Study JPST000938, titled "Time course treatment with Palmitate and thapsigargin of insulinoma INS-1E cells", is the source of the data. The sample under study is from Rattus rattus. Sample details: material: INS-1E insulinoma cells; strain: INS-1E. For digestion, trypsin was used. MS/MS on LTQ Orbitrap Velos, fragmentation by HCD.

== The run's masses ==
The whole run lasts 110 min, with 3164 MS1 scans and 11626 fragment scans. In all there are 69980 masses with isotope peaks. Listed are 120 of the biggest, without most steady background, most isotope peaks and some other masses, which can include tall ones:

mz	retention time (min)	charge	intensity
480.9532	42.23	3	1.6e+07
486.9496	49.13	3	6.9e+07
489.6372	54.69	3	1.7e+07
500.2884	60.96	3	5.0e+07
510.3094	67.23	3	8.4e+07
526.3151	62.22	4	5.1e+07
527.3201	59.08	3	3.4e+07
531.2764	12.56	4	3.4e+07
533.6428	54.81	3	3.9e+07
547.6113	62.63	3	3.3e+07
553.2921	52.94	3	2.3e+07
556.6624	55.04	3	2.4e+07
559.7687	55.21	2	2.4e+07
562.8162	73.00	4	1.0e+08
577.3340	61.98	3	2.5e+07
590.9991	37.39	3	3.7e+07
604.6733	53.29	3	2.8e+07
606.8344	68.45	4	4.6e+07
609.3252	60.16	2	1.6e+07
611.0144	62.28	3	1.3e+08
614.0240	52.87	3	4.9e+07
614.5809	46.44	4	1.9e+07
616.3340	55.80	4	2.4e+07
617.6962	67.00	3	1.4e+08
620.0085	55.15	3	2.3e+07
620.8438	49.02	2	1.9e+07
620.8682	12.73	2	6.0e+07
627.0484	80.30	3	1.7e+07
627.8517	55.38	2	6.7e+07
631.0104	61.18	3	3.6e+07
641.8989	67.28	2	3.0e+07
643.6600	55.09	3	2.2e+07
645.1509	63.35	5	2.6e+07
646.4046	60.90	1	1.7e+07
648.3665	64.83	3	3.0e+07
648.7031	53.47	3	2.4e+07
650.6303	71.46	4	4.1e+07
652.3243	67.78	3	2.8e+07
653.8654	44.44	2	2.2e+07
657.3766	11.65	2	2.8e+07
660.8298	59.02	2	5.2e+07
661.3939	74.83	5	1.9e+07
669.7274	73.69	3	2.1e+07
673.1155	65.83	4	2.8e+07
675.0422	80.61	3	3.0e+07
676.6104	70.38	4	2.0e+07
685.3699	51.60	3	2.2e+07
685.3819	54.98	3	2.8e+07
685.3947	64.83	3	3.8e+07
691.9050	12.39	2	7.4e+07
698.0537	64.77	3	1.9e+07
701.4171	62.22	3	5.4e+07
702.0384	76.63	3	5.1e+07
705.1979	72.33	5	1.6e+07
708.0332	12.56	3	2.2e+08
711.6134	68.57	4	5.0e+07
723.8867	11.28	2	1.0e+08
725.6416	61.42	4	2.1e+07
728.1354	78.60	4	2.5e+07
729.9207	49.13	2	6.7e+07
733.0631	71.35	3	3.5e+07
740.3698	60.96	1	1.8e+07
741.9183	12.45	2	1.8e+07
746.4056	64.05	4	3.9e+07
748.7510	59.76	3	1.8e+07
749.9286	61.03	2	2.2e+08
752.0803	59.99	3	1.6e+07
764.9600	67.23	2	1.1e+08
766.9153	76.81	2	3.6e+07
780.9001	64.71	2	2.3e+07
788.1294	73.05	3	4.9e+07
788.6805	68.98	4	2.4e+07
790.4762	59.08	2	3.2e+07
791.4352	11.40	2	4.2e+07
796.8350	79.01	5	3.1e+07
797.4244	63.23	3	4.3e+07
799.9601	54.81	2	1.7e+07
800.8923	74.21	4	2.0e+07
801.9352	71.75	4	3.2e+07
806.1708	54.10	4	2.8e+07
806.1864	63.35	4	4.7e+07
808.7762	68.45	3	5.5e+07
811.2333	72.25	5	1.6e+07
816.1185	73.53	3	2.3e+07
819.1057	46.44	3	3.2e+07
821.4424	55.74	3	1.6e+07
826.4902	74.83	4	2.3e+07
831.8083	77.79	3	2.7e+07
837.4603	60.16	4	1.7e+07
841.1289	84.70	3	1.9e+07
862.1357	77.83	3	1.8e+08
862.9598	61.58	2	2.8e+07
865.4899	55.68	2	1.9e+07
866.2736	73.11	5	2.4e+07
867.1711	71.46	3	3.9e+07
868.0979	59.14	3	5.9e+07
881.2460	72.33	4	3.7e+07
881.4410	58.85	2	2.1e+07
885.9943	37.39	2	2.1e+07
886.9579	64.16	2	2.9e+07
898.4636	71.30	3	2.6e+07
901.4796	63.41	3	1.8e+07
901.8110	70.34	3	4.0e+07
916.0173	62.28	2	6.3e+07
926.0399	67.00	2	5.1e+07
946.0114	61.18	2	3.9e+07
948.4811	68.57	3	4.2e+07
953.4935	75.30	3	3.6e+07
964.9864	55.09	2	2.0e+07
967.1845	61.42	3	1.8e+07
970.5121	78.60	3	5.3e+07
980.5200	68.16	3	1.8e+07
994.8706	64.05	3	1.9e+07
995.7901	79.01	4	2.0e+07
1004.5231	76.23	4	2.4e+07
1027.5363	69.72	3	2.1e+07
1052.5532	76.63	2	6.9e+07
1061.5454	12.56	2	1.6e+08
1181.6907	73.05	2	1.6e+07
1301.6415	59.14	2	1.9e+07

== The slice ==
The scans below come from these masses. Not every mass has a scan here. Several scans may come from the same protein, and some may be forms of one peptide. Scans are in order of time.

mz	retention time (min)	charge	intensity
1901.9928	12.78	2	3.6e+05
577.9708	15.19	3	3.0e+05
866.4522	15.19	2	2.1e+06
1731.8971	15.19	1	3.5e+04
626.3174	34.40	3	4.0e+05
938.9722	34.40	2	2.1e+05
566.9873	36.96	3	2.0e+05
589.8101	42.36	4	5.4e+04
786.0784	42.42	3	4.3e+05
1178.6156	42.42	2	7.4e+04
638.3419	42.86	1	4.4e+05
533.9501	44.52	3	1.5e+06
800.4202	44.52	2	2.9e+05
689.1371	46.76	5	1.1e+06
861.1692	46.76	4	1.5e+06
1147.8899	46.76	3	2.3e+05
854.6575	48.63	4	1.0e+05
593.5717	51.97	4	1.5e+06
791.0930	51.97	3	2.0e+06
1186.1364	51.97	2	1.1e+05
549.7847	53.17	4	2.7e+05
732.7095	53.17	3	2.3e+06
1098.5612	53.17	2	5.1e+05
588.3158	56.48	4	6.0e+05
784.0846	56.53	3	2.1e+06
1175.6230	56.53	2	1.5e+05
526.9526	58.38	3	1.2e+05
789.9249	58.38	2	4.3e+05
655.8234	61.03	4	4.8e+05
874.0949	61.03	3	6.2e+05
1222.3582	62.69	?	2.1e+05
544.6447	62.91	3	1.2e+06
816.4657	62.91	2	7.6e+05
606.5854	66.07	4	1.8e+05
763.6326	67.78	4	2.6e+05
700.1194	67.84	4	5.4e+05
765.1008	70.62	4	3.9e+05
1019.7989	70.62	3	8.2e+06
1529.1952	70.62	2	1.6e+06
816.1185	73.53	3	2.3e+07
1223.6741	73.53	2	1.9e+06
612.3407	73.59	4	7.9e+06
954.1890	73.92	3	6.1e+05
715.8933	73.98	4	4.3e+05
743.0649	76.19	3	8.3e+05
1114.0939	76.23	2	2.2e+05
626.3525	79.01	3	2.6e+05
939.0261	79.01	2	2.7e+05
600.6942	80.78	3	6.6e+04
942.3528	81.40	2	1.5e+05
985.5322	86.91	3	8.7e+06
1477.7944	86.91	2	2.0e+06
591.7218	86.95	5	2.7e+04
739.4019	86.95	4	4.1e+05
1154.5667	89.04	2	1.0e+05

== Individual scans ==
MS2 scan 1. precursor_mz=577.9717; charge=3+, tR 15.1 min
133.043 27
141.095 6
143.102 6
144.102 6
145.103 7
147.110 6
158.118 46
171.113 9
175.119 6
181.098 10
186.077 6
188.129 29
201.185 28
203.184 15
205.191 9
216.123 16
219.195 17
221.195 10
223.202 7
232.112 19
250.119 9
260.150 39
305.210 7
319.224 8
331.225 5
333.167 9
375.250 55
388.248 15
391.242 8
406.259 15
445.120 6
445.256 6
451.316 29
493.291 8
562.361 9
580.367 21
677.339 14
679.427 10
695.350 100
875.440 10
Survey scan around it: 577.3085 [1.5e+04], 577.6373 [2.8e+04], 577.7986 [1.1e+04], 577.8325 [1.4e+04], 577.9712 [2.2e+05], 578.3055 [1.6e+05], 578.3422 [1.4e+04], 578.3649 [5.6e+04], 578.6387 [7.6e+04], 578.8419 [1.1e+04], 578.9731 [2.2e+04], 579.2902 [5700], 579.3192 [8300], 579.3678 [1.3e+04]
Explained peaks: y(1) +K(+304.21) 451.316; y(3) +VE 679.427; b(1) +(+304.21)-T 406.259; b(2) +S 493.291; b(4) +SD 695.350; b(4)-H2O 677.339; b(6)-H2O 875.440; imm(C(cam)) 133.043; intact tag 305.210
Peptide call: (+304.21)-TSSDPTC(+57.02)VEK(+304.21)
Confidence: 0.99
Source protein: Exportin-1 (Xpo1, Q80U96, Rattus norvegicus)

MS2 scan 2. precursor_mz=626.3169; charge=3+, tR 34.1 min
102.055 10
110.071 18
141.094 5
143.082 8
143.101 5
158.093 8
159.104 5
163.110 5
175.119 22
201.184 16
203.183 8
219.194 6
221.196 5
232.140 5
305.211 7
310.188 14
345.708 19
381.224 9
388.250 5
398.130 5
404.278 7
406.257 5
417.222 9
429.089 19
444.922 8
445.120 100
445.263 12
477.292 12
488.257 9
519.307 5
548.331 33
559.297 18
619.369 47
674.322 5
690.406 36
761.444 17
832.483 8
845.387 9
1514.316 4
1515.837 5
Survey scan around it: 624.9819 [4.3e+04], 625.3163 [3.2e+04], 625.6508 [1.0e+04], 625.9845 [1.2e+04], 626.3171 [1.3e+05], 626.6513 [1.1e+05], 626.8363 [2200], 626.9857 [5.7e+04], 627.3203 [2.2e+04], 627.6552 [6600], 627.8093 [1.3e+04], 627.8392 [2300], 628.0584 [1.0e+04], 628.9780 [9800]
Explained peaks: y(1) +R 175.119; y(2) +G 232.140; y(5) +GGA 417.222; y(6) +A 488.257; y(7) +A 559.297; y(8) +D 674.322; y(10) +GN 845.387; b(1) +(+304.21)-T 406.257; b(2) +A 477.292; b(3) +A 548.331; b(4) +A 619.369; b(5) +A 690.406; b(6) +A 761.444; b(7) +A 832.483; y(1)-NH3 158.093; int AA 143.082; imm(E) 102.055; intact tag 305.211
Peptide call: (+304.21)-TAAAAAAAEGNDAAGGAGR
Confidence: 0.99
Source protein: Oxytocin receptor (Oxtr, P70536, Rattus norvegicus)

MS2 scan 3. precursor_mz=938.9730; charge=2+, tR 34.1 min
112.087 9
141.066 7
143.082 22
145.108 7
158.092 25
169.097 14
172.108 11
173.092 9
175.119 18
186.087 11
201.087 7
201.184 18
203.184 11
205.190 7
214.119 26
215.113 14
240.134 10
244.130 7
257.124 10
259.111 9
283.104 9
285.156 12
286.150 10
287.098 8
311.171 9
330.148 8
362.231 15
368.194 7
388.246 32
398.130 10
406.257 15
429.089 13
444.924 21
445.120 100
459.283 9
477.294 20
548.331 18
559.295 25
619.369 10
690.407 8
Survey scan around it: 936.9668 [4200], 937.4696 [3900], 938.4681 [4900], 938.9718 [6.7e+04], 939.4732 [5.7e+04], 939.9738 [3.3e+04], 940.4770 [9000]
Same neutral mass as scan 2, in a different charge state and at about the same time. Shared peaks include scan 2's b(1), b(2), b(3), b(4), b(5), y(1) and y(7).
Explained peaks: y(1) +R 175.119; y(7) 559.295; b(1) +(+304.21)-T 406.257; b(2) +A 477.294; b(3) +A 548.331; b(4) +A 619.369; b(5) +A 690.407; y(1)-NH3 158.092; y(2)-NH3 215.113; y(3)-NH3 286.150; b(2)-H2O 459.283; int AGG 186.087; int AAA 214.119; int AAGG 257.124; int AAAA 285.156; int GND 287.098; imm(R-NH3) 112.087
Peptide call: (+304.21)-TAAAAAAAEGNDAAGGAGR
Confidence: 0.90
Source protein: Oxytocin receptor (Oxtr, P70536, Rattus norvegicus)

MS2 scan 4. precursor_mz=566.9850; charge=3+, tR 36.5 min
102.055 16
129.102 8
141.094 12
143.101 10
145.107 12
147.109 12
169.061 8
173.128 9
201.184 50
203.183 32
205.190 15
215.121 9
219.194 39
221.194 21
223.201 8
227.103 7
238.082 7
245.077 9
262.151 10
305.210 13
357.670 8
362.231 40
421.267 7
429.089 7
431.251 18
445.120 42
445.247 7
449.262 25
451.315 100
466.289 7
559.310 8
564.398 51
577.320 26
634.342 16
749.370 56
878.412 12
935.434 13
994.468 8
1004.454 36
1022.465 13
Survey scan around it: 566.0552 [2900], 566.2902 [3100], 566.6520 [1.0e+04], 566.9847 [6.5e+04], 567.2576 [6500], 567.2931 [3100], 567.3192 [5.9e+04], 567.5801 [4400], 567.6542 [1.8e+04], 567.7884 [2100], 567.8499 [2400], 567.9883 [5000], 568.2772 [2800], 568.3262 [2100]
Explained peaks: y(1) +K(+304.21) 451.315; y(2) +L 564.398; b(1) +(+304.21)-G 362.231; b(2) +S 449.262; b(3) +Q 577.320; b(4) +G 634.342; b(5) +D 749.370; b(6) +E 878.412; b(7) +G 935.434; b(8) +S 1022.465; b(2)-H2O 431.251; b(3)-H2O 559.310; b(8)-H2O 1004.454; a(2) 421.267; a(8) 994.468; int DE 245.077; imm(E) 102.055; intact tag 305.210
Peptide call: (+304.21)-GSQGDEGSLLK(+304.21)
Confidence: 0.99
Source protein: WD repeat domain 62 (Wdr62, F1M5K2, Rattus norvegicus)

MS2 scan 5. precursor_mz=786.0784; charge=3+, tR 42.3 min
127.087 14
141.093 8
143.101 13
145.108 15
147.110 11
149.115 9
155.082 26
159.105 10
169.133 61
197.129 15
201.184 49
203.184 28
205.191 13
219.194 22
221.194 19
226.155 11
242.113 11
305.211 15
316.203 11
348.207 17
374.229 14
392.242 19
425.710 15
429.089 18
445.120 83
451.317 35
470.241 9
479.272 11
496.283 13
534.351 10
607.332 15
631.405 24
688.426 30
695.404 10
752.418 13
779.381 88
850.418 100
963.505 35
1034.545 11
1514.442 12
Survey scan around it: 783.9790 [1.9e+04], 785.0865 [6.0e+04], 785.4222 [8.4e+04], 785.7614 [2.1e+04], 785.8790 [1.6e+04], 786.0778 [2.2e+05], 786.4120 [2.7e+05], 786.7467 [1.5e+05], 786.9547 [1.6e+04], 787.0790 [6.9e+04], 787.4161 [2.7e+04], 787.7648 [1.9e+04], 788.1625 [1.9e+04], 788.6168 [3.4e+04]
Explained peaks: y(1) +K(+304.21) 451.317; y(3) +PM(+15.99) 695.404; y(3)(2+) 348.207; y(4) +G 752.418; b(1) +(+304.21)-S 392.242; b(2) +S 479.272; b(3) +Q 607.332; b(5) +GD 779.381; b(6) +A 850.418; b(7) +L 963.505; b(8) +A 1034.545; y(2)-CH4SO 534.351; y(3)-CH4SO 631.405; y(3)-CH4SO(2+) 316.203; y(4)-CH4SO 688.426; int SGP 242.113; intact tag 305.211
Peptide call: (+304.21)-SSQGDALASGPVETGPM(+15.99)K(+304.21)
Confidence: 0.99
Source protein: Serine/threonine-protein kinase mTOR (Mtor, P42346, Rattus norvegicus)

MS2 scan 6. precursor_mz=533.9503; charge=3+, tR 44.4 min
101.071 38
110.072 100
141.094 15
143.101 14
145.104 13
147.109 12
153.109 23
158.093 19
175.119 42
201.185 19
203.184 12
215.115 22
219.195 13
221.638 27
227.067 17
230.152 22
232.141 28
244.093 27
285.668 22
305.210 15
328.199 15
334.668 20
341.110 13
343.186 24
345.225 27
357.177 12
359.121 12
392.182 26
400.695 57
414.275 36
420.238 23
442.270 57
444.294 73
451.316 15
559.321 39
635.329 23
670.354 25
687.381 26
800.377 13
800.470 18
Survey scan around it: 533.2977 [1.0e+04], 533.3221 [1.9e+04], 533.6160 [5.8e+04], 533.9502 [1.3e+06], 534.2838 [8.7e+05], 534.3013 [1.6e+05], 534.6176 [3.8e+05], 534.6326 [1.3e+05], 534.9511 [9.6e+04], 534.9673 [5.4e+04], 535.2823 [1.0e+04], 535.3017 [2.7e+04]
Explained peaks: y(1) +R 175.119; y(2) +G 232.141; y(3) +I 345.225; y(4) +V 444.294; y(5) +D 559.321; y(6) +Q 687.381; y(7) +L 800.470; b(1) +(+304.21)-H 442.270; b(1)(2+) 221.638; b(2)(2+) +Q 285.668; b(3)(2+) +D 343.186; b(4) +D 800.377; b(4)(2+) 400.695; y(1)-NH3 158.093; y(2)-NH3 215.115; y(3)-NH3 328.199; y(6)-NH3 670.354; b(3)-NH3(2+) 334.668; b(4)-NH3(2+) 392.182; a(1) 414.275; int QD 244.093; int DLQ 357.177; int QDD 359.121; imm(Q) 101.071; imm(H) 110.072; intact tag 305.210
Peptide call: (+304.21)-HQDDLQDVIGR
Confidence: 0.99
Source protein: Deoxyribonuclease TATDN1 (Tatdn1, A0A8I6AHP3, Rattus norvegicus)

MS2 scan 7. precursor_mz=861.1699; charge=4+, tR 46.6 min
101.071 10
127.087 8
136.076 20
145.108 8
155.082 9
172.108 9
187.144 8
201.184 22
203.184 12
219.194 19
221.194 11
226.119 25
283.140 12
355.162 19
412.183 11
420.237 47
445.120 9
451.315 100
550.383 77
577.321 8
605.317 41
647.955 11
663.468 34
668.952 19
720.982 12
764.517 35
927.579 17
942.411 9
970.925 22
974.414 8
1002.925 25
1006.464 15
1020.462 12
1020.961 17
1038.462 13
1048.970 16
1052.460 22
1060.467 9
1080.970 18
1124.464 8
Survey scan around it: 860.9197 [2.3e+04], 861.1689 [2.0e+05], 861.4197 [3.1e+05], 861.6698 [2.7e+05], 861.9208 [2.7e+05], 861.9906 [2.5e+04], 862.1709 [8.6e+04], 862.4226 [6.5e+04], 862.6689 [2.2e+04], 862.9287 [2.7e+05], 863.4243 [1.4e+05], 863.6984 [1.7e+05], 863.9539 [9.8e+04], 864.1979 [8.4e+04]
Explained peaks: y(1) +K(+304.21) 451.315; y(2) +V 550.383; y(3) +L 663.468; y(4) +T 764.517; y(5) +Y 927.579; b(1) +(+304.21)-D 420.237; b(3) +GQ 605.317; b(7) 1124.464; b(14)(2+) 974.414; b(15)(2+) +G 1002.925; b(15)(3+) 668.952; b(16)(2+) +V 1052.460; b(17)(2+) +G 1080.970; b(17)(3+) 720.982; b(7)-CH4SO 1060.467; a(3) 577.321; int GP-CO 127.087; int GP 155.082; int QP 226.119; int GQP 283.140; int PQE 355.162; int GPQE 412.183; imm(Q) 101.071; imm(Y) 136.076
Peptide call: (+304.21)-DGQPC(+57.02)M(+15.99)DHDRQTGEGVGPQEYTLVK(+304.21)
Confidence: 0.99
Source protein: Leucine--tRNA ligase, cytoplasmic (Lars1, Q5PPJ6, Rattus norvegicus)

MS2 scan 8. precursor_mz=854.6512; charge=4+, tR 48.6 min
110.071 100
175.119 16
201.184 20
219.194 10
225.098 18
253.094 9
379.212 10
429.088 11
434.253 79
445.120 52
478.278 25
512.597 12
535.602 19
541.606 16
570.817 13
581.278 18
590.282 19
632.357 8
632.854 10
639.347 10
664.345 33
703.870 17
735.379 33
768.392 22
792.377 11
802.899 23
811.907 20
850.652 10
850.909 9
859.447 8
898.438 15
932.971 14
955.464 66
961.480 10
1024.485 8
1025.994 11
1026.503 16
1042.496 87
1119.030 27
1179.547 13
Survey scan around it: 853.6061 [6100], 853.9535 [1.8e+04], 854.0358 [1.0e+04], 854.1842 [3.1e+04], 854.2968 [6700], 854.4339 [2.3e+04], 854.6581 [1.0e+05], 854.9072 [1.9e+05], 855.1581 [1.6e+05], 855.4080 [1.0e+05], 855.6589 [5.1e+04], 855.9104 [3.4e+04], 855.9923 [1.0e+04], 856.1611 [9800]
Explained peaks: y(1) +R 175.119; y(3) +GF 379.212; y(4) +V 478.278; y(6) +GE 664.345; y(7) +A 735.379; y(8) +Y 898.438; y(9) +G 955.464; y(10) +S 1042.496; y(11) +H 1179.547; y(11)(2+) 590.282; b(1) +(+304.21)-E 434.253; b(7)(2+) 570.817; b(8)(2+) +H 639.347; b(9)(2+) +E 703.870; b(10)(2+) +E 768.392; b(10)(3+) 512.597; b(11)(2+) +S 811.907; b(11)(3+) 541.606; b(13)(2+) +IE 932.971; b(14)(2+) +G 961.480; b(15)(2+) +E 1025.994; b(17)(2+) +AD 1119.030; y(10)-H2O 1024.485; y(11)-H2O(2+) 581.278; b(11)-H2O(2+) 802.899; b(12)-H2O(2+) 859.447; a(3) 632.357; int HS 225.098; int DH 253.094; imm(H) 110.071; b(15)(2+) 13C 1026.503
Peptide call: (+304.21)-EPERPVQHEESIEGEADHSGYAGEVGFR
Confidence: 0.90
Source protein: Ubiquitin recognition factor in ER-associated degradation protein 1 (Ufd1, Q9ES53, Rattus norvegicus)

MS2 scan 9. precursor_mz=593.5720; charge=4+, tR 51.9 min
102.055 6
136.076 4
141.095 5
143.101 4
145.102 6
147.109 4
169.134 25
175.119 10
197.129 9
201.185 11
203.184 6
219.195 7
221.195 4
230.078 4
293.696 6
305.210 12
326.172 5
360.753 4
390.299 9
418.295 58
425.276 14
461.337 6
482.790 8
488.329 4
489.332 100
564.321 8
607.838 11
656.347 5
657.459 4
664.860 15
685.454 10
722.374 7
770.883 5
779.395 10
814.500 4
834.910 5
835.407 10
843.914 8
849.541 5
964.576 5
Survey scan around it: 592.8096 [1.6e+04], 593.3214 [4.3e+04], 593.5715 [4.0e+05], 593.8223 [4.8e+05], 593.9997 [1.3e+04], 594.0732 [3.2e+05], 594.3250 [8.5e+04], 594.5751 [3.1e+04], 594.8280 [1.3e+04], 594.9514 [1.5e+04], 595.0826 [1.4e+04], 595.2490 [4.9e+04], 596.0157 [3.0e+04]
Explained peaks: y(1) +R 175.119; y(3)(2+) +LK(+304.21) 360.753; y(4) +E 849.541; y(4)(2+) 425.276; y(5) +D 964.576; y(5)(2+) 482.790; y(6)(2+) +Y 564.321; y(7)(2+) +S 607.838; y(8)(2+) +N 664.860; y(9)(2+) +D 722.374; y(10)(2+) +N 779.395; y(11)(2+) +E 843.914; b(1) +(+304.21)-I 418.295; b(2) +A 489.332; b(4) +PV 685.454; b(5) +E 814.500; y(8)-NH3(2+) 656.347; y(10)-NH3(2+) 770.883; y(11)-H2O(2+) 834.910; y(11)-NH3(2+) 835.407; a(1) 390.299; a(2) 461.337; a(4) 657.459; int PV-CO 169.134; int PV 197.129; int ND 230.078; int PVE 326.172; imm(E) 102.055; imm(Y) 136.076; intact tag 305.210
Peptide call: (+304.21)-IAPVENDNSYDELK(+304.21)R
Confidence: 0.99
Source protein: Proteasome activator complex subunit 4 (Psme4, A0A0G2KAX0, Rattus norvegicus)

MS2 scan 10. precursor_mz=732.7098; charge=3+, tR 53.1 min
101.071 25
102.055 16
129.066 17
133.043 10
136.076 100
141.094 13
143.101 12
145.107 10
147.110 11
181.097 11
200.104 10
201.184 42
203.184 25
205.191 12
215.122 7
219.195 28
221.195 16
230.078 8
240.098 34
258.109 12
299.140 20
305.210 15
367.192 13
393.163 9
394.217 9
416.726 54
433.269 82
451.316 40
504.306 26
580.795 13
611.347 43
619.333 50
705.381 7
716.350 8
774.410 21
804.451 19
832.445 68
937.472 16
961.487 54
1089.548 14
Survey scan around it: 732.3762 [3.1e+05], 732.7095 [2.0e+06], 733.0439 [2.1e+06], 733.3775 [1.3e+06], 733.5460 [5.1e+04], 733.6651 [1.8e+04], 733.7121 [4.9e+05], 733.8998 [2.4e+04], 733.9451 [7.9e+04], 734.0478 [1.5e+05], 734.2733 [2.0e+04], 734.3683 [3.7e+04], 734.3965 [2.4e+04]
Explained peaks: y(1) +K(+304.21) 451.316; y(2) +C(+57.02) 611.347; y(3) +Y 774.410; y(4) +Y 937.472; b(1) +(+304.21)-Q 433.269; b(2) +A 504.306; b(3) +D 619.333; b(5) +NV 832.445; b(6) +E 961.487; b(7) +Q 1089.548; b(4)-NH3 716.350; a(5) 804.451; int QA 200.104; int DN 230.078; int EQ-H2O 240.098; int EQ 258.109; imm(Q) 101.071; imm(E) 102.055; imm(C(cam)) 133.043; imm(Y) 136.076; intact tag 305.210
Peptide call: (+304.21)-QADNVEQAVYYC(+57.02)K(+304.21)
Confidence: 0.99
Source protein: Activity-dependent neuroprotector homeobox protein (Adnp, Q9JKL8, Rattus norvegicus)

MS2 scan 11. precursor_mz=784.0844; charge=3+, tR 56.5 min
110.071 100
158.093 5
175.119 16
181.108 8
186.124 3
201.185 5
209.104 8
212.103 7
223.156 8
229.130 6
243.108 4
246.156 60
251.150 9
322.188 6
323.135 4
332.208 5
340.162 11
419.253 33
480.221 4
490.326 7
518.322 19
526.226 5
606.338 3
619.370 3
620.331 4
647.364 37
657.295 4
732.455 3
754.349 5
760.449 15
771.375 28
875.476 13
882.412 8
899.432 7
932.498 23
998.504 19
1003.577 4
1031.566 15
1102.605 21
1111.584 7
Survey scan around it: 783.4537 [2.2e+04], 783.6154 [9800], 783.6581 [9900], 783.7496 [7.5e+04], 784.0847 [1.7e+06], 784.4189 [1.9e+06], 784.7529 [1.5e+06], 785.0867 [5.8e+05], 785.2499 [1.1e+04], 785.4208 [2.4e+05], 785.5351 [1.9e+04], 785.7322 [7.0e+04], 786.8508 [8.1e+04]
Explained peaks: y(1) +R 175.119; y(2) +A 246.156; y(7) 771.375; y(8) +Q 899.432; y(9) +V 998.504; y(10) +L 1111.584; b(1) +(+304.21)-N 419.253; b(2) +V 518.322; b(3) +E 647.364; b(4) +L 760.449; b(5) +N(+0.98) 875.476; b(6) +G 932.498; b(7) +V 1031.566; b(8) +A 1102.605; b(9)(2+) +H 620.331; y(1)-NH3 158.093; y(2)-NH3 229.130; y(6)-NH3 657.295; y(7)-NH3 754.349; y(8)-NH3 882.412; a(2) 490.326; a(3) 619.370; a(4) 732.455; a(7) 1003.577; int AH-CO 181.108; int AH 209.104; int PN 212.103; int HL-CO 223.156; int NQ 243.108; int HL 251.150; int AHL 322.188; int QPN 340.162; int PNQAD 526.226; imm(H) 110.071
Peptide call: (+304.21)-NVELN(+0.98)GVAHLVQPNQADAR
Confidence: 0.99
Source protein: tRNA (guanine(26)-N(2))-dimethyltransferase (Trmt1, A0A140UHW6, Rattus norvegicus)

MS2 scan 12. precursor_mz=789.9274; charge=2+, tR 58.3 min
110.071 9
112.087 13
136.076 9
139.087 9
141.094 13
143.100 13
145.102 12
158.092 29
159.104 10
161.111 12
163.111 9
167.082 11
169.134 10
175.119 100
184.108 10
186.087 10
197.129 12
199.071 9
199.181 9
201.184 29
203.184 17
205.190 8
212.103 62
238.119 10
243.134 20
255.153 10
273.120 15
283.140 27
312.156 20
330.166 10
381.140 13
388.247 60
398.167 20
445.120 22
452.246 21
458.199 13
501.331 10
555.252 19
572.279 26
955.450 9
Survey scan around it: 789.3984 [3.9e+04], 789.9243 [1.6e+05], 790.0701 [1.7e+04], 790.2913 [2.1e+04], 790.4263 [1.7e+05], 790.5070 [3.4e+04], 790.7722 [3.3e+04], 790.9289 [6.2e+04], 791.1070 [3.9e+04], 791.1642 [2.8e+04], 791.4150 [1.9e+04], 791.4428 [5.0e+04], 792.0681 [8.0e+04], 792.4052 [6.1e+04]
Explained peaks: y(1) +R 175.119; y(5) 572.279; b(1) +(+304.21)-M(+15.99) 452.246; y(1)-NH3 158.092; y(2)-NH3 273.120; y(4)-NH3 458.199; y(5)-NH3 555.252; b(2)-CH4SO 501.331; int PNA 283.140; int LES-H2O 312.156; int LES 330.166; int PNAD 398.167; imm(R-NH3) 112.087
Peptide call: (+304.21)-M(+15.99)ILESIPNADR
Confidence: 0.90
Source protein: N-alpha-acetyltransferase 35, NatC auxiliary subunit (Naa35, Q6DKG0, Rattus norvegicus)

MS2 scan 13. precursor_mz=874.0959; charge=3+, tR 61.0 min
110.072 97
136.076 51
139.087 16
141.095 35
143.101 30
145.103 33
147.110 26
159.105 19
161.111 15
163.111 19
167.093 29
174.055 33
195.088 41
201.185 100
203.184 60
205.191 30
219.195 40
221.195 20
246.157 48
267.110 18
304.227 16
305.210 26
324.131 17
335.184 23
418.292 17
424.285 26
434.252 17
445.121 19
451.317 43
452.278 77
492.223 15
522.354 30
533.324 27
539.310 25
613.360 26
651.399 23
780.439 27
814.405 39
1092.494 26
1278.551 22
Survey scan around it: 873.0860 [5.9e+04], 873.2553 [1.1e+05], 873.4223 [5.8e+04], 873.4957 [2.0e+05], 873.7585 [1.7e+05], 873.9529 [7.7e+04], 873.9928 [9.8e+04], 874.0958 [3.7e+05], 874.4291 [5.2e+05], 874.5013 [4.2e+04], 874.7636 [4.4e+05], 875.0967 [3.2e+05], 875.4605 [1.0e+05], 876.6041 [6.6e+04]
Explained peaks: y(1) +K(+304.21) 451.317; y(2) +A 522.354; y(3) +E 651.399; y(4) +E 780.439; b(1) +(+304.21)-F 452.278; b(2) +S 539.310; b(4) +GW(+31.99) 814.405; b(6) +YD 1092.494; b(8) +AD 1278.551; a(1) 424.285; int GHE 324.131; int PAGHE 492.223; imm(H) 110.072; imm(Y) 136.076; intact tag 305.210
Peptide call: (+304.21)-FSGW(+31.99)YDADLSPAGHEEAK(+304.21)
Confidence: 0.85
Source protein: Phosphoglycerate mutase 1 (Pgam1, P25113, Rattus norvegicus)

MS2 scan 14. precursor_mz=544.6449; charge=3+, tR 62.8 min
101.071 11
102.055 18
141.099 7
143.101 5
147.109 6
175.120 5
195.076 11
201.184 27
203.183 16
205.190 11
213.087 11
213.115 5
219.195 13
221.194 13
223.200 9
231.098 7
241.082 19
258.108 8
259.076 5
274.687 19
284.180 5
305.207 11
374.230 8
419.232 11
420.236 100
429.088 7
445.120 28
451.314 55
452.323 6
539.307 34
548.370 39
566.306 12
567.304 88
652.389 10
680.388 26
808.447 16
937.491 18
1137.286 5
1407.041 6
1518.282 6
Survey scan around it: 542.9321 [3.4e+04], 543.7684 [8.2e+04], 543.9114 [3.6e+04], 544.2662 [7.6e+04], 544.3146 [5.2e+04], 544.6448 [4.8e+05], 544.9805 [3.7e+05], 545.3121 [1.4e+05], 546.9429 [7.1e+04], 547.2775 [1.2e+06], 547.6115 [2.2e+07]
Explained peaks: y(1) +K(+304.21) 451.314; y(2) +P 548.370; y(2)(2+) 274.687; b(1) +(+304.21)-D 420.236; b(2) +F 567.304; b(3) +I 680.388; b(4) +Q 808.447; b(5) +E 937.491; a(2) 539.307; a(3) 652.389; int QE 258.108; imm(Q) 101.071; imm(E) 102.055; intact tag 305.207; y(1) 13C 452.323
Peptide call: (+304.21)-DFIQEFPK(+304.21)
Confidence: 0.99
Source protein: Cytosolic Fe-S cluster assembly factor NUBP2 (Nubp2, Q68FS1, Rattus norvegicus)

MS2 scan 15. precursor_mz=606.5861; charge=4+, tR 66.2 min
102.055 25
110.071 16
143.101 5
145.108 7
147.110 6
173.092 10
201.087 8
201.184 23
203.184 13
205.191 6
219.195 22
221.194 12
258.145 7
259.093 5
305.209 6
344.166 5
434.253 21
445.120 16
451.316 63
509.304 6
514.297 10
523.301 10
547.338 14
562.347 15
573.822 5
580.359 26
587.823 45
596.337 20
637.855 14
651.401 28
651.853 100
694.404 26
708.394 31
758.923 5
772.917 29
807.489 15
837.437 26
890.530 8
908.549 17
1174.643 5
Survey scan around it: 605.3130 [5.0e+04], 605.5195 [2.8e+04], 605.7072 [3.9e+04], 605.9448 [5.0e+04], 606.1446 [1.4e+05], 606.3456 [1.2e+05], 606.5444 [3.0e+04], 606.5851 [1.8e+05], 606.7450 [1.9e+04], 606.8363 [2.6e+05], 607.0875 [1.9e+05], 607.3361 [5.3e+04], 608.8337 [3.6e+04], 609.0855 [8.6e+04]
Explained peaks: y(1) +K(+304.21) 451.316; y(2) +E 580.359; y(3) +A 651.401; b(1) +(+304.21)-E 434.253; b(2) +L 547.338; b(3) +F 694.404; b(4) +I 807.489; b(5) +T 908.549; b(6)(2+) +H 523.301; b(7) +E 1174.643; b(7)(2+) 587.823; b(8)(2+) +Q 651.853; b(9)(2+) +L 708.394; b(10)(2+) +E 772.917; b(11)(2+) +E 837.437; y(2)-H2O 562.347; b(5)-H2O 890.530; b(6)-H2O(2+) 514.297; int AE-CO 173.092; int AE 201.087; int EE 259.093; imm(E) 102.055; imm(H) 110.071; intact tag 305.209
Peptide call: (+304.21)-ELFITHEQLEEVAEK(+304.21)
Confidence: 0.99
Source protein: DNA polymerase nu (Haus3, F1LWX6, Rattus norvegicus)

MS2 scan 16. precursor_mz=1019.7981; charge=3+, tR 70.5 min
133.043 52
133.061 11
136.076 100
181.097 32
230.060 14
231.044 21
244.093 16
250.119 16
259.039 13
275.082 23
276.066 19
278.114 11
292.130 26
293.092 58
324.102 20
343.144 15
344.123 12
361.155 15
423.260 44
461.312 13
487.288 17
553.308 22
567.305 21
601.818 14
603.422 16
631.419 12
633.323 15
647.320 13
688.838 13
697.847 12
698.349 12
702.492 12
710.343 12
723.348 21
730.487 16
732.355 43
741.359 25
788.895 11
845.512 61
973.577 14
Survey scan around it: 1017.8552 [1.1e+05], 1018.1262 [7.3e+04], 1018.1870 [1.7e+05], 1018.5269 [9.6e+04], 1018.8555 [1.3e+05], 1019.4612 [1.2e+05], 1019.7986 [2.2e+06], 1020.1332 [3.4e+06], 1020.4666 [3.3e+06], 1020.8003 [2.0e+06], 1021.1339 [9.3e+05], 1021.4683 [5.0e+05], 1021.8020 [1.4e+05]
Explained peaks: y(1) +N 133.061; y(2) +C(+57.02) 293.092; b(1) +(+304.21)-R 461.312; b(3) +GI 631.419; b(4) +V 730.487; b(5) +D 845.512; b(5)(2+) 423.260; b(6) +Q 973.577; b(6)(2+) 487.288; b(7)(2+) +C(+57.02) 567.305; b(8)(2+) +C(+57.02) 647.320; b(9)(2+) +T 697.847; b(10)(2+) +S 741.359; y(2)-H2O 275.082; y(2)-NH3 276.066; b(9)-H2O(2+) 688.838; b(10)-H2O(2+) 732.355; b(11)-H2O(2+) 788.895; a(3) 603.422; a(4) 702.492; int DQ 244.093; int NY-CO 250.119; int NY 278.114; int YQ 292.130; int YC(+57.02) 324.102; int SIC(+57.02)-H2O 343.144; int SIC(+57.02) 361.155; imm(C(cam)) 133.043; imm(Y) 136.076; b(9)(2+) 13C 698.349
Peptide call: (+304.21)-RGIVDQC(+57.02)C(+57.02)TSIC(+57.02)SLYQLENYC(+57.02)N
Confidence: 0.99
Source protein: Insulin-1 (Ins1, P01322, Rattus norvegicus) (or a close relative)

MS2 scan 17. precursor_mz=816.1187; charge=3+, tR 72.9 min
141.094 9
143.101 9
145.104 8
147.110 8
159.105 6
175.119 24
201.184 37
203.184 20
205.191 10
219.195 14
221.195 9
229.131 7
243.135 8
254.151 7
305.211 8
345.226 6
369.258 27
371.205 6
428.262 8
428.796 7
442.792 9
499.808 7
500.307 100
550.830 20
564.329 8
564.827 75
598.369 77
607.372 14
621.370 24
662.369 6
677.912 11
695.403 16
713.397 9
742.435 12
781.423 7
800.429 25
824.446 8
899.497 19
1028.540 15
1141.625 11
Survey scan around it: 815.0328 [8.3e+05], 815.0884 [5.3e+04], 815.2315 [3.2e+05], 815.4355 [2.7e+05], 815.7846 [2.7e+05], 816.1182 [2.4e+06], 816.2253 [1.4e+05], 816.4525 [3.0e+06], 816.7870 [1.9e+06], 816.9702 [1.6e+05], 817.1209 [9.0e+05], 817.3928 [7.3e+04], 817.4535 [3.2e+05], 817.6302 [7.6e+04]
Explained peaks: y(1) +R 175.119; y(3) +VA 345.226; y(6) +GIM(+15.99) 662.369; b(1)(2+) +(+304.21)-K(+304.21) 369.258; b(2)(2+) +F 442.792; b(3)(2+) +D 500.307; b(4)(2+) +E 564.827; b(5)(2+) +I 621.370; b(6)(2+) +L 677.912; b(7)(2+) +E 742.435; y(2)-NH3 229.131; y(4)-CH4SO 428.262; y(6)-CH4SO 598.369; y(7)-CH4SO 713.397; y(8)-CH4SO 800.429; y(9)-CH4SO 899.497; y(10)-CH4SO 1028.540; y(11)-CH4SO 1141.625; int EI 243.135; intact tag 305.211
Peptide call: (+304.21)-K(+304.21)FDEILEVSDGIM(+15.99)VAR
Confidence: 0.99
Source protein: Pyruvate kinase PKLR (Pklr, P12928, Rattus norvegicus)

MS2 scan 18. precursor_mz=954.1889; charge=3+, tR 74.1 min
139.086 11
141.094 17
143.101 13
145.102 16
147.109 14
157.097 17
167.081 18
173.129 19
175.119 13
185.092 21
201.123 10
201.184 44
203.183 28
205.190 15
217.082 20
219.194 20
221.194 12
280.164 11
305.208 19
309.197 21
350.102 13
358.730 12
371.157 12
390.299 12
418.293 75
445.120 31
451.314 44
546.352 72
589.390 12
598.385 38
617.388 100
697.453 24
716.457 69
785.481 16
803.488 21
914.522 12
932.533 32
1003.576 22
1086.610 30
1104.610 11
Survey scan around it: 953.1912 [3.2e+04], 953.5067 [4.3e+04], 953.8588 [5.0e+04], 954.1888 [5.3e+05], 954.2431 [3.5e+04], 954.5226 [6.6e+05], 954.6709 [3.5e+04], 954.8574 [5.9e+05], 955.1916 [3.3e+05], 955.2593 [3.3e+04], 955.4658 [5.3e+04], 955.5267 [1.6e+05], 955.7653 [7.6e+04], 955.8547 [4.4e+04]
Explained peaks: y(1) +K(+304.21) 451.314; y(2) +F 598.385; y(3) +V 697.453; b(1) +(+304.21)-L 418.293; b(2) +Q 546.352; b(3) +A 617.388; b(4) +V 716.457; b(5) +S 803.488; b(6) +E 932.533; b(7) +A 1003.576; b(8) +T 1104.610; b(5)-H2O 785.481; b(6)-H2O 914.522; b(8)-H2O 1086.610; a(1) 390.299; a(3) 589.390; int PS-CO 157.097; int PS-H2O 167.081; int TV-CO 173.129; int PS 185.092; int TV 201.123; int SE 217.082; int SM(+15.99)D 350.102; intact tag 305.208
Peptide call: (+304.21)-LQAVSEATVQPSLSM(+15.99)DSVVFK(+304.21)
Confidence: 0.99
Source protein: A-kinase anchoring protein 9 (Akap9, A0A0G2K548, Rattus norvegicus)

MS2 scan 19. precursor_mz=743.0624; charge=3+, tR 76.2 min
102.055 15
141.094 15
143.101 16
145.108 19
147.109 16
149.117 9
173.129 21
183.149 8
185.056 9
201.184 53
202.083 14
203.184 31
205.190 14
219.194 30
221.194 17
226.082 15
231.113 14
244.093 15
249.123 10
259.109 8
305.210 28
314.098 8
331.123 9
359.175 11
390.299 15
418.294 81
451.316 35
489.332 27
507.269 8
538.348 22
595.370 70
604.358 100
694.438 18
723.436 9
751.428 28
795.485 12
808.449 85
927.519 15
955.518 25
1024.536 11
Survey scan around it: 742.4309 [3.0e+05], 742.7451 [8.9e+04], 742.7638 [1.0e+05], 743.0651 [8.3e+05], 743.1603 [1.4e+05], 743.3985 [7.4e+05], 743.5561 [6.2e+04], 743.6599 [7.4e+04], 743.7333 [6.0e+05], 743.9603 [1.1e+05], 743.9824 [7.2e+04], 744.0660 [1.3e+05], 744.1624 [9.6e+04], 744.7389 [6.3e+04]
Explained peaks: y(1) +K(+304.21) 451.316; y(2) +S 538.348; y(3) +G 595.370; y(4) +V 694.438; y(5) +T 795.485; b(1) +(+304.21)-I 418.294; b(2) +A 489.332; b(3) +D 604.358; b(4) +F 751.428; b(5) +G 808.449; b(6) +F 955.518; b(7)-H2O 1024.536; a(1) 390.299; a(4) 723.436; a(6) 927.519; int SN 202.083; int NE-H2O 226.082; int FT-H2O 231.113; int NE 244.093; int FT 249.123; int SNE 331.123; imm(E) 102.055; intact tag 305.210
Peptide call: (+304.21)-IADFGFSNEFTVGSK(+304.21)
Confidence: 0.99
Source protein: a variant or close relative of Serine/threonine-protein kinase MARK2 (Mark2, O08679, Rattus norvegicus)

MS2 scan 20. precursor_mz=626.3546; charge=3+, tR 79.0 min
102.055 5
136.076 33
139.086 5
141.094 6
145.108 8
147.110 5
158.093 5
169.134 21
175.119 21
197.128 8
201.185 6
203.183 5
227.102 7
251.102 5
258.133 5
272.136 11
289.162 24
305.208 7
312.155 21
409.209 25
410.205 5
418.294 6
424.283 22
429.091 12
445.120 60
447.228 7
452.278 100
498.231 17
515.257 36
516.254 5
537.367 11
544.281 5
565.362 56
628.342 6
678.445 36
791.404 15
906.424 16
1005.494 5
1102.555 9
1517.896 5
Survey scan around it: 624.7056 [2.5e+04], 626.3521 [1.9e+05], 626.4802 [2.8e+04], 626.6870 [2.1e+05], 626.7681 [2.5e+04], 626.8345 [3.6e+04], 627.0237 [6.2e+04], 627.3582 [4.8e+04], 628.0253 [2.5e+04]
Explained peaks: y(1) +R 175.119; y(2) +N 289.162; y(4) +PE 515.257; y(4)(2+) 258.133; y(5) +L 628.342; y(6) +Y 791.404; y(7) +D 906.424; y(8) +V 1005.494; y(9) +P 1102.555; b(1) +(+304.21)-F 452.278; b(2) +I 565.362; b(3) +L 678.445; y(1)-NH3 158.093; y(2)-NH3 272.136; y(4)-NH3 498.231; a(1) 424.283; a(2) 537.367; int PV-CO 169.134; int PV 197.128; int PE 227.102; int PVD 312.155; int PPVD 409.209; imm(E) 102.055; imm(Y) 136.076; intact tag 305.208; int PPVD 13C 410.205; y(4) 13C 516.254
Peptide call: (+304.21)-FILPPVDYLPENR
Confidence: 0.99
Source protein: USP6 N-terminal-like protein (Usp6nl, A0A8I6AXD4, Rattus norvegicus)

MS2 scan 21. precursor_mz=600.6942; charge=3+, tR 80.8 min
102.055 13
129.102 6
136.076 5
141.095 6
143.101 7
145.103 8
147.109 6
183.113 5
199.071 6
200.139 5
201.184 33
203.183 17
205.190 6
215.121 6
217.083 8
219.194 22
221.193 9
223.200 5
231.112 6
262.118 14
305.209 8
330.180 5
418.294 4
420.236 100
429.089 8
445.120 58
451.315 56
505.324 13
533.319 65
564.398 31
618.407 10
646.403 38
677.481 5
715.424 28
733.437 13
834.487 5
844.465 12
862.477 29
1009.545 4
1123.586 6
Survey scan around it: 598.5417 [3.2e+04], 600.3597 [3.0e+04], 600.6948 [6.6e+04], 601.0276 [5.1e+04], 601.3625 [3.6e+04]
Explained peaks: y(1) +K(+304.21) 451.315; y(2) +L 564.398; y(3) +L 677.481; b(1) +(+304.21)-D 420.236; b(2) +L 533.319; b(3) +L 646.403; b(4) +S 733.437; b(5) +E 862.477; b(6) +F 1009.545; b(7) +N 1123.586; b(4)-H2O 715.424; b(5)-H2O 844.465; a(2) 505.324; a(3) 618.407; a(5) 834.487; int SE-H2O 199.071; int SE 217.083; int FN 262.118; imm(E) 102.055; intact tag 305.209
Peptide call: (+304.21)-DLLSEFNLLK(+304.21)
Confidence: 0.99
Source protein: Proto-oncogene tyrosine-protein kinase receptor Ret (Ret, G3V9H8, Rattus norvegicus)

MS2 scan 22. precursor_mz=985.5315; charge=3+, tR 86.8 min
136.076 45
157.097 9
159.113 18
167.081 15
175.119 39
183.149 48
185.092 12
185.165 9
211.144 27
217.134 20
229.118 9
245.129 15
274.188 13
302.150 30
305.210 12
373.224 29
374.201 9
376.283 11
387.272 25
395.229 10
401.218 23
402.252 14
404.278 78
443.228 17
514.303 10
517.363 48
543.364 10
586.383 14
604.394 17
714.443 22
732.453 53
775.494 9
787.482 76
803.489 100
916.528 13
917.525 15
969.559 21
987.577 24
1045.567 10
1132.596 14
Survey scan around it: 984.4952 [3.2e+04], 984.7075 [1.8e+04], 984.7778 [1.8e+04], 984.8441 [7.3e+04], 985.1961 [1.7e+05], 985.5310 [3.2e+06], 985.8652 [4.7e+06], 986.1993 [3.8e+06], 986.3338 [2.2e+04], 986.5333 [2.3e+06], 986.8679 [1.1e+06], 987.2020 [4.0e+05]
Explained peaks: y(1) +R 175.119; y(2) +V 274.188; y(3) +I 387.272; y(5) +GV 543.364; y(7) +PF 787.482; y(8) +E 916.528; y(9) +E 1045.567; y(10) +S 1132.596; b(1) +(+304.21)-V 404.278; b(2) +L 517.363; b(3) +S 604.394; b(4) +Q 732.453; b(5) +A 803.489; b(7) +PS 987.577; b(3)-H2O 586.383; b(4)-H2O 714.443; b(7)-H2O 969.559; a(1) 376.283; a(5) 775.494; int GV 157.097; int PS-H2O 167.081; int PL-CO 183.149; int PS 185.092; int PL 211.144; int PF-CO 217.134; int VE 229.118; int PF 245.129; int PFG 302.150; int PLY 374.201; int PSPL 395.229; int PFGV 401.218; int PFGVI 514.303; imm(Y) 136.076; intact tag 305.210; y(8) 13C 917.525
Peptide call: (+304.21)-VLSQAPSPLYSVEFSEEPFGVIVR
Confidence: 0.99
Source protein: Lysosomal alpha-glucosidase (Gaa, Q6P7A9, Rattus norvegicus)

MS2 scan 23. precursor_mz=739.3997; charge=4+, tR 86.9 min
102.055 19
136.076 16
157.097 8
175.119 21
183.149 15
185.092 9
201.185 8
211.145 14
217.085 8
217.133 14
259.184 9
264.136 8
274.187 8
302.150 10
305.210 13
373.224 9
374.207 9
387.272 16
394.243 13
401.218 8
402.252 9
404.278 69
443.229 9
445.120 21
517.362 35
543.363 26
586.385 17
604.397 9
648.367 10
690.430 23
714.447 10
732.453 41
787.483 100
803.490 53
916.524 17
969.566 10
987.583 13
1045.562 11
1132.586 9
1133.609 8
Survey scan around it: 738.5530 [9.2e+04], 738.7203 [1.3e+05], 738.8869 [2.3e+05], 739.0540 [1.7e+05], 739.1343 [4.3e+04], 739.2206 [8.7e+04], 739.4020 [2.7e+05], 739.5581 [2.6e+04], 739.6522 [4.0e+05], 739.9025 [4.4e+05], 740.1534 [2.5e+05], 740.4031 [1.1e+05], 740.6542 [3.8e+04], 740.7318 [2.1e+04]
The same neutral mass as scan 22, in a different charge state and at about the same time. Shared peaks include scan 22's y(1), y(2), y(3), y(5), y(7), y(8), y(9) and y(10).
Explained peaks: y(1) +R 175.119; y(2) +V 274.187; y(3) +I 387.272; y(5) +GV 543.363; y(6) +F 690.430; y(7) +P 787.483; y(7)(2+) 394.243; y(8) +E 916.524; y(9) +E 1045.562; y(10) +S 1132.586; b(1) +(+304.21)-V 404.278; b(2) +L 517.362; b(3) +S 604.397; b(4) +Q 732.453; b(5) +A 803.490; b(7) +PS 987.583; b(3)-H2O 586.385; b(4)-H2O 714.447; b(7)-H2O 969.566; int GV 157.097; int PL-CO 183.149; int PS 185.092; int PL 211.145; int SE 217.085; int PFG 302.150; int PLY 374.207; int PFGV 401.218; imm(E) 102.055; imm(Y) 136.076; intact tag 305.210; y(10) 13C 1133.609
Peptide call: (+304.21)-VLSQAPSPLYSVEFSEEPFGVIVR
Confidence: 0.99
Source protein: Lysosomal alpha-glucosidase (Gaa, Q6P7A9, Rattus norvegicus)

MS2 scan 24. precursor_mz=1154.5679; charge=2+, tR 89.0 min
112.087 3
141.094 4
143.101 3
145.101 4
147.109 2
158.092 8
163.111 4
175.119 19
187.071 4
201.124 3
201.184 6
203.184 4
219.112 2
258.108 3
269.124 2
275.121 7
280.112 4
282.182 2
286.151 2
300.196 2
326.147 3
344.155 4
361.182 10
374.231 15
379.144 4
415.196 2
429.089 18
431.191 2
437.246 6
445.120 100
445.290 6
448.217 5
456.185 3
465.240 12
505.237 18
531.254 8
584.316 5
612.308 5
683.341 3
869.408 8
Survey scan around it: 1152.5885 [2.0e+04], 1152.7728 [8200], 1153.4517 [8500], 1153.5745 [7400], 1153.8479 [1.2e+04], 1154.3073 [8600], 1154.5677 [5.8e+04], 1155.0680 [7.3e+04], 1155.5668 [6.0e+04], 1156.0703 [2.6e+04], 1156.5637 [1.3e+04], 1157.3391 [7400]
Explained peaks: y(1) +R 175.119; y(3) +GE 361.182; y(4) +S 448.217; b(1) +(+304.21)-C(+57.02) 465.240; b(2) +F 612.308; b(3) +A 683.341; b(5) +AD 869.408; y(1)-NH3 158.092; y(2)-H2O 286.151; y(3)-NH3 344.155; y(4)-NH3 431.191; y(5)-CH4SO 531.254; a(1) 437.246; a(2) 584.316; int AAD 258.108; imm(R-NH3) 112.087
Peptide call: (+304.21)-C(+57.02)FAADIISVLAM(+15.99)TM(+15.99)SGER
Confidence: 0.90
Source protein: 26S proteasome non-ATPase regulatory subunit 2 (Psmd2, Q4FZT9, Rattus norvegicus)

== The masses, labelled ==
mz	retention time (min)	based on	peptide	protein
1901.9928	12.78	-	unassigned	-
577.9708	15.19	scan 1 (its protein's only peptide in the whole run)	(+304.21)-TSSDPTC(+57.02)VEK(+304.21)	Xpo1 (rests on one peptide)
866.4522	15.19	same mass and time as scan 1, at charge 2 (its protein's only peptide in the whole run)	(+304.21)-TSSDPTC(+57.02)VEK(+304.21)	Xpo1 (rests on one peptide)
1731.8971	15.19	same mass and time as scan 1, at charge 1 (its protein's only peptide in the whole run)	(+304.21)-TSSDPTC(+57.02)VEK(+304.21)	Xpo1 (rests on one peptide)
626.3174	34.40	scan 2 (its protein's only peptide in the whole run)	(+304.21)-TAAAAAAAEGNDAAGGAGR	Oxtr (rests on one peptide)
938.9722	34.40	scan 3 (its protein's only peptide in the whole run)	(+304.21)-TAAAAAAAEGNDAAGGAGR	Oxtr (rests on one peptide)
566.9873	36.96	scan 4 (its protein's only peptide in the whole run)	(+304.21)-GSQGDEGSLLK(+304.21)	Wdr62 (rests on one peptide)
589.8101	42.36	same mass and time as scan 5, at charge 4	(+304.21)-SSQGDALASGPVETGPM(+15.99)K(+304.21)	Mtor
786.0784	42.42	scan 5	(+304.21)-SSQGDALASGPVETGPM(+15.99)K(+304.21)	Mtor
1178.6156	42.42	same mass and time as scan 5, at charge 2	(+304.21)-SSQGDALASGPVETGPM(+15.99)K(+304.21)	Mtor
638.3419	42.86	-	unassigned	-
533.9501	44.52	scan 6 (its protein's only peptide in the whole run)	(+304.21)-HQDDLQDVIGR	Tatdn1 (rests on one peptide)
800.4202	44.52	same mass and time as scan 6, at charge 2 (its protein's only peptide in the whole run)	(+304.21)-HQDDLQDVIGR	Tatdn1 (rests on one peptide)
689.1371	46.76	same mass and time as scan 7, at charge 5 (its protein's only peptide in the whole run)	(+304.21)-DGQPC(+57.02)M(+15.99)DHDRQTGEGVGPQEYTLVK(+304.21)	Lars1 (rests on one peptide)
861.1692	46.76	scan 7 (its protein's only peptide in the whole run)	(+304.21)-DGQPC(+57.02)M(+15.99)DHDRQTGEGVGPQEYTLVK(+304.21)	Lars1 (rests on one peptide)
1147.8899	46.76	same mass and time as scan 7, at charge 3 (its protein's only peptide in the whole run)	(+304.21)-DGQPC(+57.02)M(+15.99)DHDRQTGEGVGPQEYTLVK(+304.21)	Lars1 (rests on one peptide)
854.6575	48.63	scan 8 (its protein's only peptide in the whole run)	(+304.21)-EPERPVQHEESIEGEADHSGYAGEVGFR	Ufd1 (rests on one peptide)
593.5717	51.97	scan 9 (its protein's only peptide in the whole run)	(+304.21)-IAPVENDNSYDELK(+304.21)R	Psme4 (rests on one peptide)
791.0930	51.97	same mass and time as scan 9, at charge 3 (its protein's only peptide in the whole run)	(+304.21)-IAPVENDNSYDELK(+304.21)R	Psme4 (rests on one peptide)
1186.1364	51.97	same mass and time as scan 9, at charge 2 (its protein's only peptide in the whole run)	(+304.21)-IAPVENDNSYDELK(+304.21)R	Psme4 (rests on one peptide)
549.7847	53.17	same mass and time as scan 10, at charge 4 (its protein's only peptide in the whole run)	(+304.21)-QADNVEQAVYYC(+57.02)K(+304.21)	Adnp (rests on one peptide)
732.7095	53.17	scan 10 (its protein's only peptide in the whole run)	(+304.21)-QADNVEQAVYYC(+57.02)K(+304.21)	Adnp (rests on one peptide)
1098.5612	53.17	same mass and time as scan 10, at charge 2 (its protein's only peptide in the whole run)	(+304.21)-QADNVEQAVYYC(+57.02)K(+304.21)	Adnp (rests on one peptide)
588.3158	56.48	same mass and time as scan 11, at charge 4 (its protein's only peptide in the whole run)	(+304.21)-NVELN(+0.98)GVAHLVQPNQADAR	Trmt1 (rests on one peptide)
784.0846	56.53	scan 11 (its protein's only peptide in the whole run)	(+304.21)-NVELN(+0.98)GVAHLVQPNQADAR	Trmt1 (rests on one peptide)
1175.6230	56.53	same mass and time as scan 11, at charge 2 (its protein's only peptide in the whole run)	(+304.21)-NVELN(+0.98)GVAHLVQPNQADAR	Trmt1 (rests on one peptide)
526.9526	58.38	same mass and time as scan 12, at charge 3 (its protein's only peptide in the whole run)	(+304.21)-M(+15.99)ILESIPNADR	Naa35 (rests on one peptide)
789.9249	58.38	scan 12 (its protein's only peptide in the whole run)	(+304.21)-M(+15.99)ILESIPNADR	Naa35 (rests on one peptide)
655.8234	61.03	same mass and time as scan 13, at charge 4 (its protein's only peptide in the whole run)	(+304.21)-FSGW(+31.99)YDADLSPAGHEEAK(+304.21)	Pgam1 (rests on one peptide)
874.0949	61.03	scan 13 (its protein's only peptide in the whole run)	(+304.21)-FSGW(+31.99)YDADLSPAGHEEAK(+304.21)	Pgam1 (rests on one peptide)
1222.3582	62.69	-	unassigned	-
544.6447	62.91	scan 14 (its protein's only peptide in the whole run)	(+304.21)-DFIQEFPK(+304.21)	Nubp2 (rests on one peptide)
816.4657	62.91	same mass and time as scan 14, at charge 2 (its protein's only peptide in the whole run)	(+304.21)-DFIQEFPK(+304.21)	Nubp2 (rests on one peptide)
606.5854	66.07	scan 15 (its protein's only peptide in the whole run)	(+304.21)-ELFITHEQLEEVAEK(+304.21)	Haus3 (rests on one peptide)
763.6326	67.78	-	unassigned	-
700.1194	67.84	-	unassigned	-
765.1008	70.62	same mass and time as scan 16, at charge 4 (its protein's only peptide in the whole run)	(+304.21)-RGIVDQC(+57.02)C(+57.02)TSIC(+57.02)SLYQLENYC(+57.02)N	Ins1 (or a close relative) (rests on one peptide)
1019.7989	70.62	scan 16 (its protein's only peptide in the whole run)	(+304.21)-RGIVDQC(+57.02)C(+57.02)TSIC(+57.02)SLYQLENYC(+57.02)N	Ins1 (or a close relative) (rests on one peptide)
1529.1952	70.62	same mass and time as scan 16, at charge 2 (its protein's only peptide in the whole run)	(+304.21)-RGIVDQC(+57.02)C(+57.02)TSIC(+57.02)SLYQLENYC(+57.02)N	Ins1 (or a close relative) (rests on one peptide)
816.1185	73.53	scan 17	(+304.21)-K(+304.21)FDEILEVSDGIM(+15.99)VAR	Pklr
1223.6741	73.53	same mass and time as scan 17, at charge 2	(+304.21)-K(+304.21)FDEILEVSDGIM(+15.99)VAR	Pklr
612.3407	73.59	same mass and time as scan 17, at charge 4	(+304.21)-K(+304.21)FDEILEVSDGIM(+15.99)VAR	Pklr
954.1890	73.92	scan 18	(+304.21)-LQAVSEATVQPSLSM(+15.99)DSVVFK(+304.21)	Akap9
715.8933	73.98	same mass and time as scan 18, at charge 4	(+304.21)-LQAVSEATVQPSLSM(+15.99)DSVVFK(+304.21)	Akap9
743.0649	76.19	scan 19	(+304.21)-IADFGFSNEFTVGSK(+304.21)	a variant or close relative of Mark2
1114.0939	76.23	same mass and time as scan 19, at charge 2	(+304.21)-IADFGFSNEFTVGSK(+304.21)	a variant or close relative of Mark2
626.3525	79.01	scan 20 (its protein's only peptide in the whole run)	(+304.21)-FILPPVDYLPENR	Usp6nl (rests on one peptide)
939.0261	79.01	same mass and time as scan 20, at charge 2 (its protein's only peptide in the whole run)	(+304.21)-FILPPVDYLPENR	Usp6nl (rests on one peptide)
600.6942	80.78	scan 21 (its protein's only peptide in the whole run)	(+304.21)-DLLSEFNLLK(+304.21)	Ret (rests on one peptide)
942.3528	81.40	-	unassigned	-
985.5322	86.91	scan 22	(+304.21)-VLSQAPSPLYSVEFSEEPFGVIVR	Gaa
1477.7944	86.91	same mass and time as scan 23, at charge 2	(+304.21)-VLSQAPSPLYSVEFSEEPFGVIVR	Gaa
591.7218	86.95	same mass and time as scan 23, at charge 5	(+304.21)-VLSQAPSPLYSVEFSEEPFGVIVR	Gaa
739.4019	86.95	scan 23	(+304.21)-VLSQAPSPLYSVEFSEEPFGVIVR	Gaa
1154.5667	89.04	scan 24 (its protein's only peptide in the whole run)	(+304.21)-C(+57.02)FAADIISVLAM(+15.99)TM(+15.99)SGER	Psmd2 (rests on one peptide)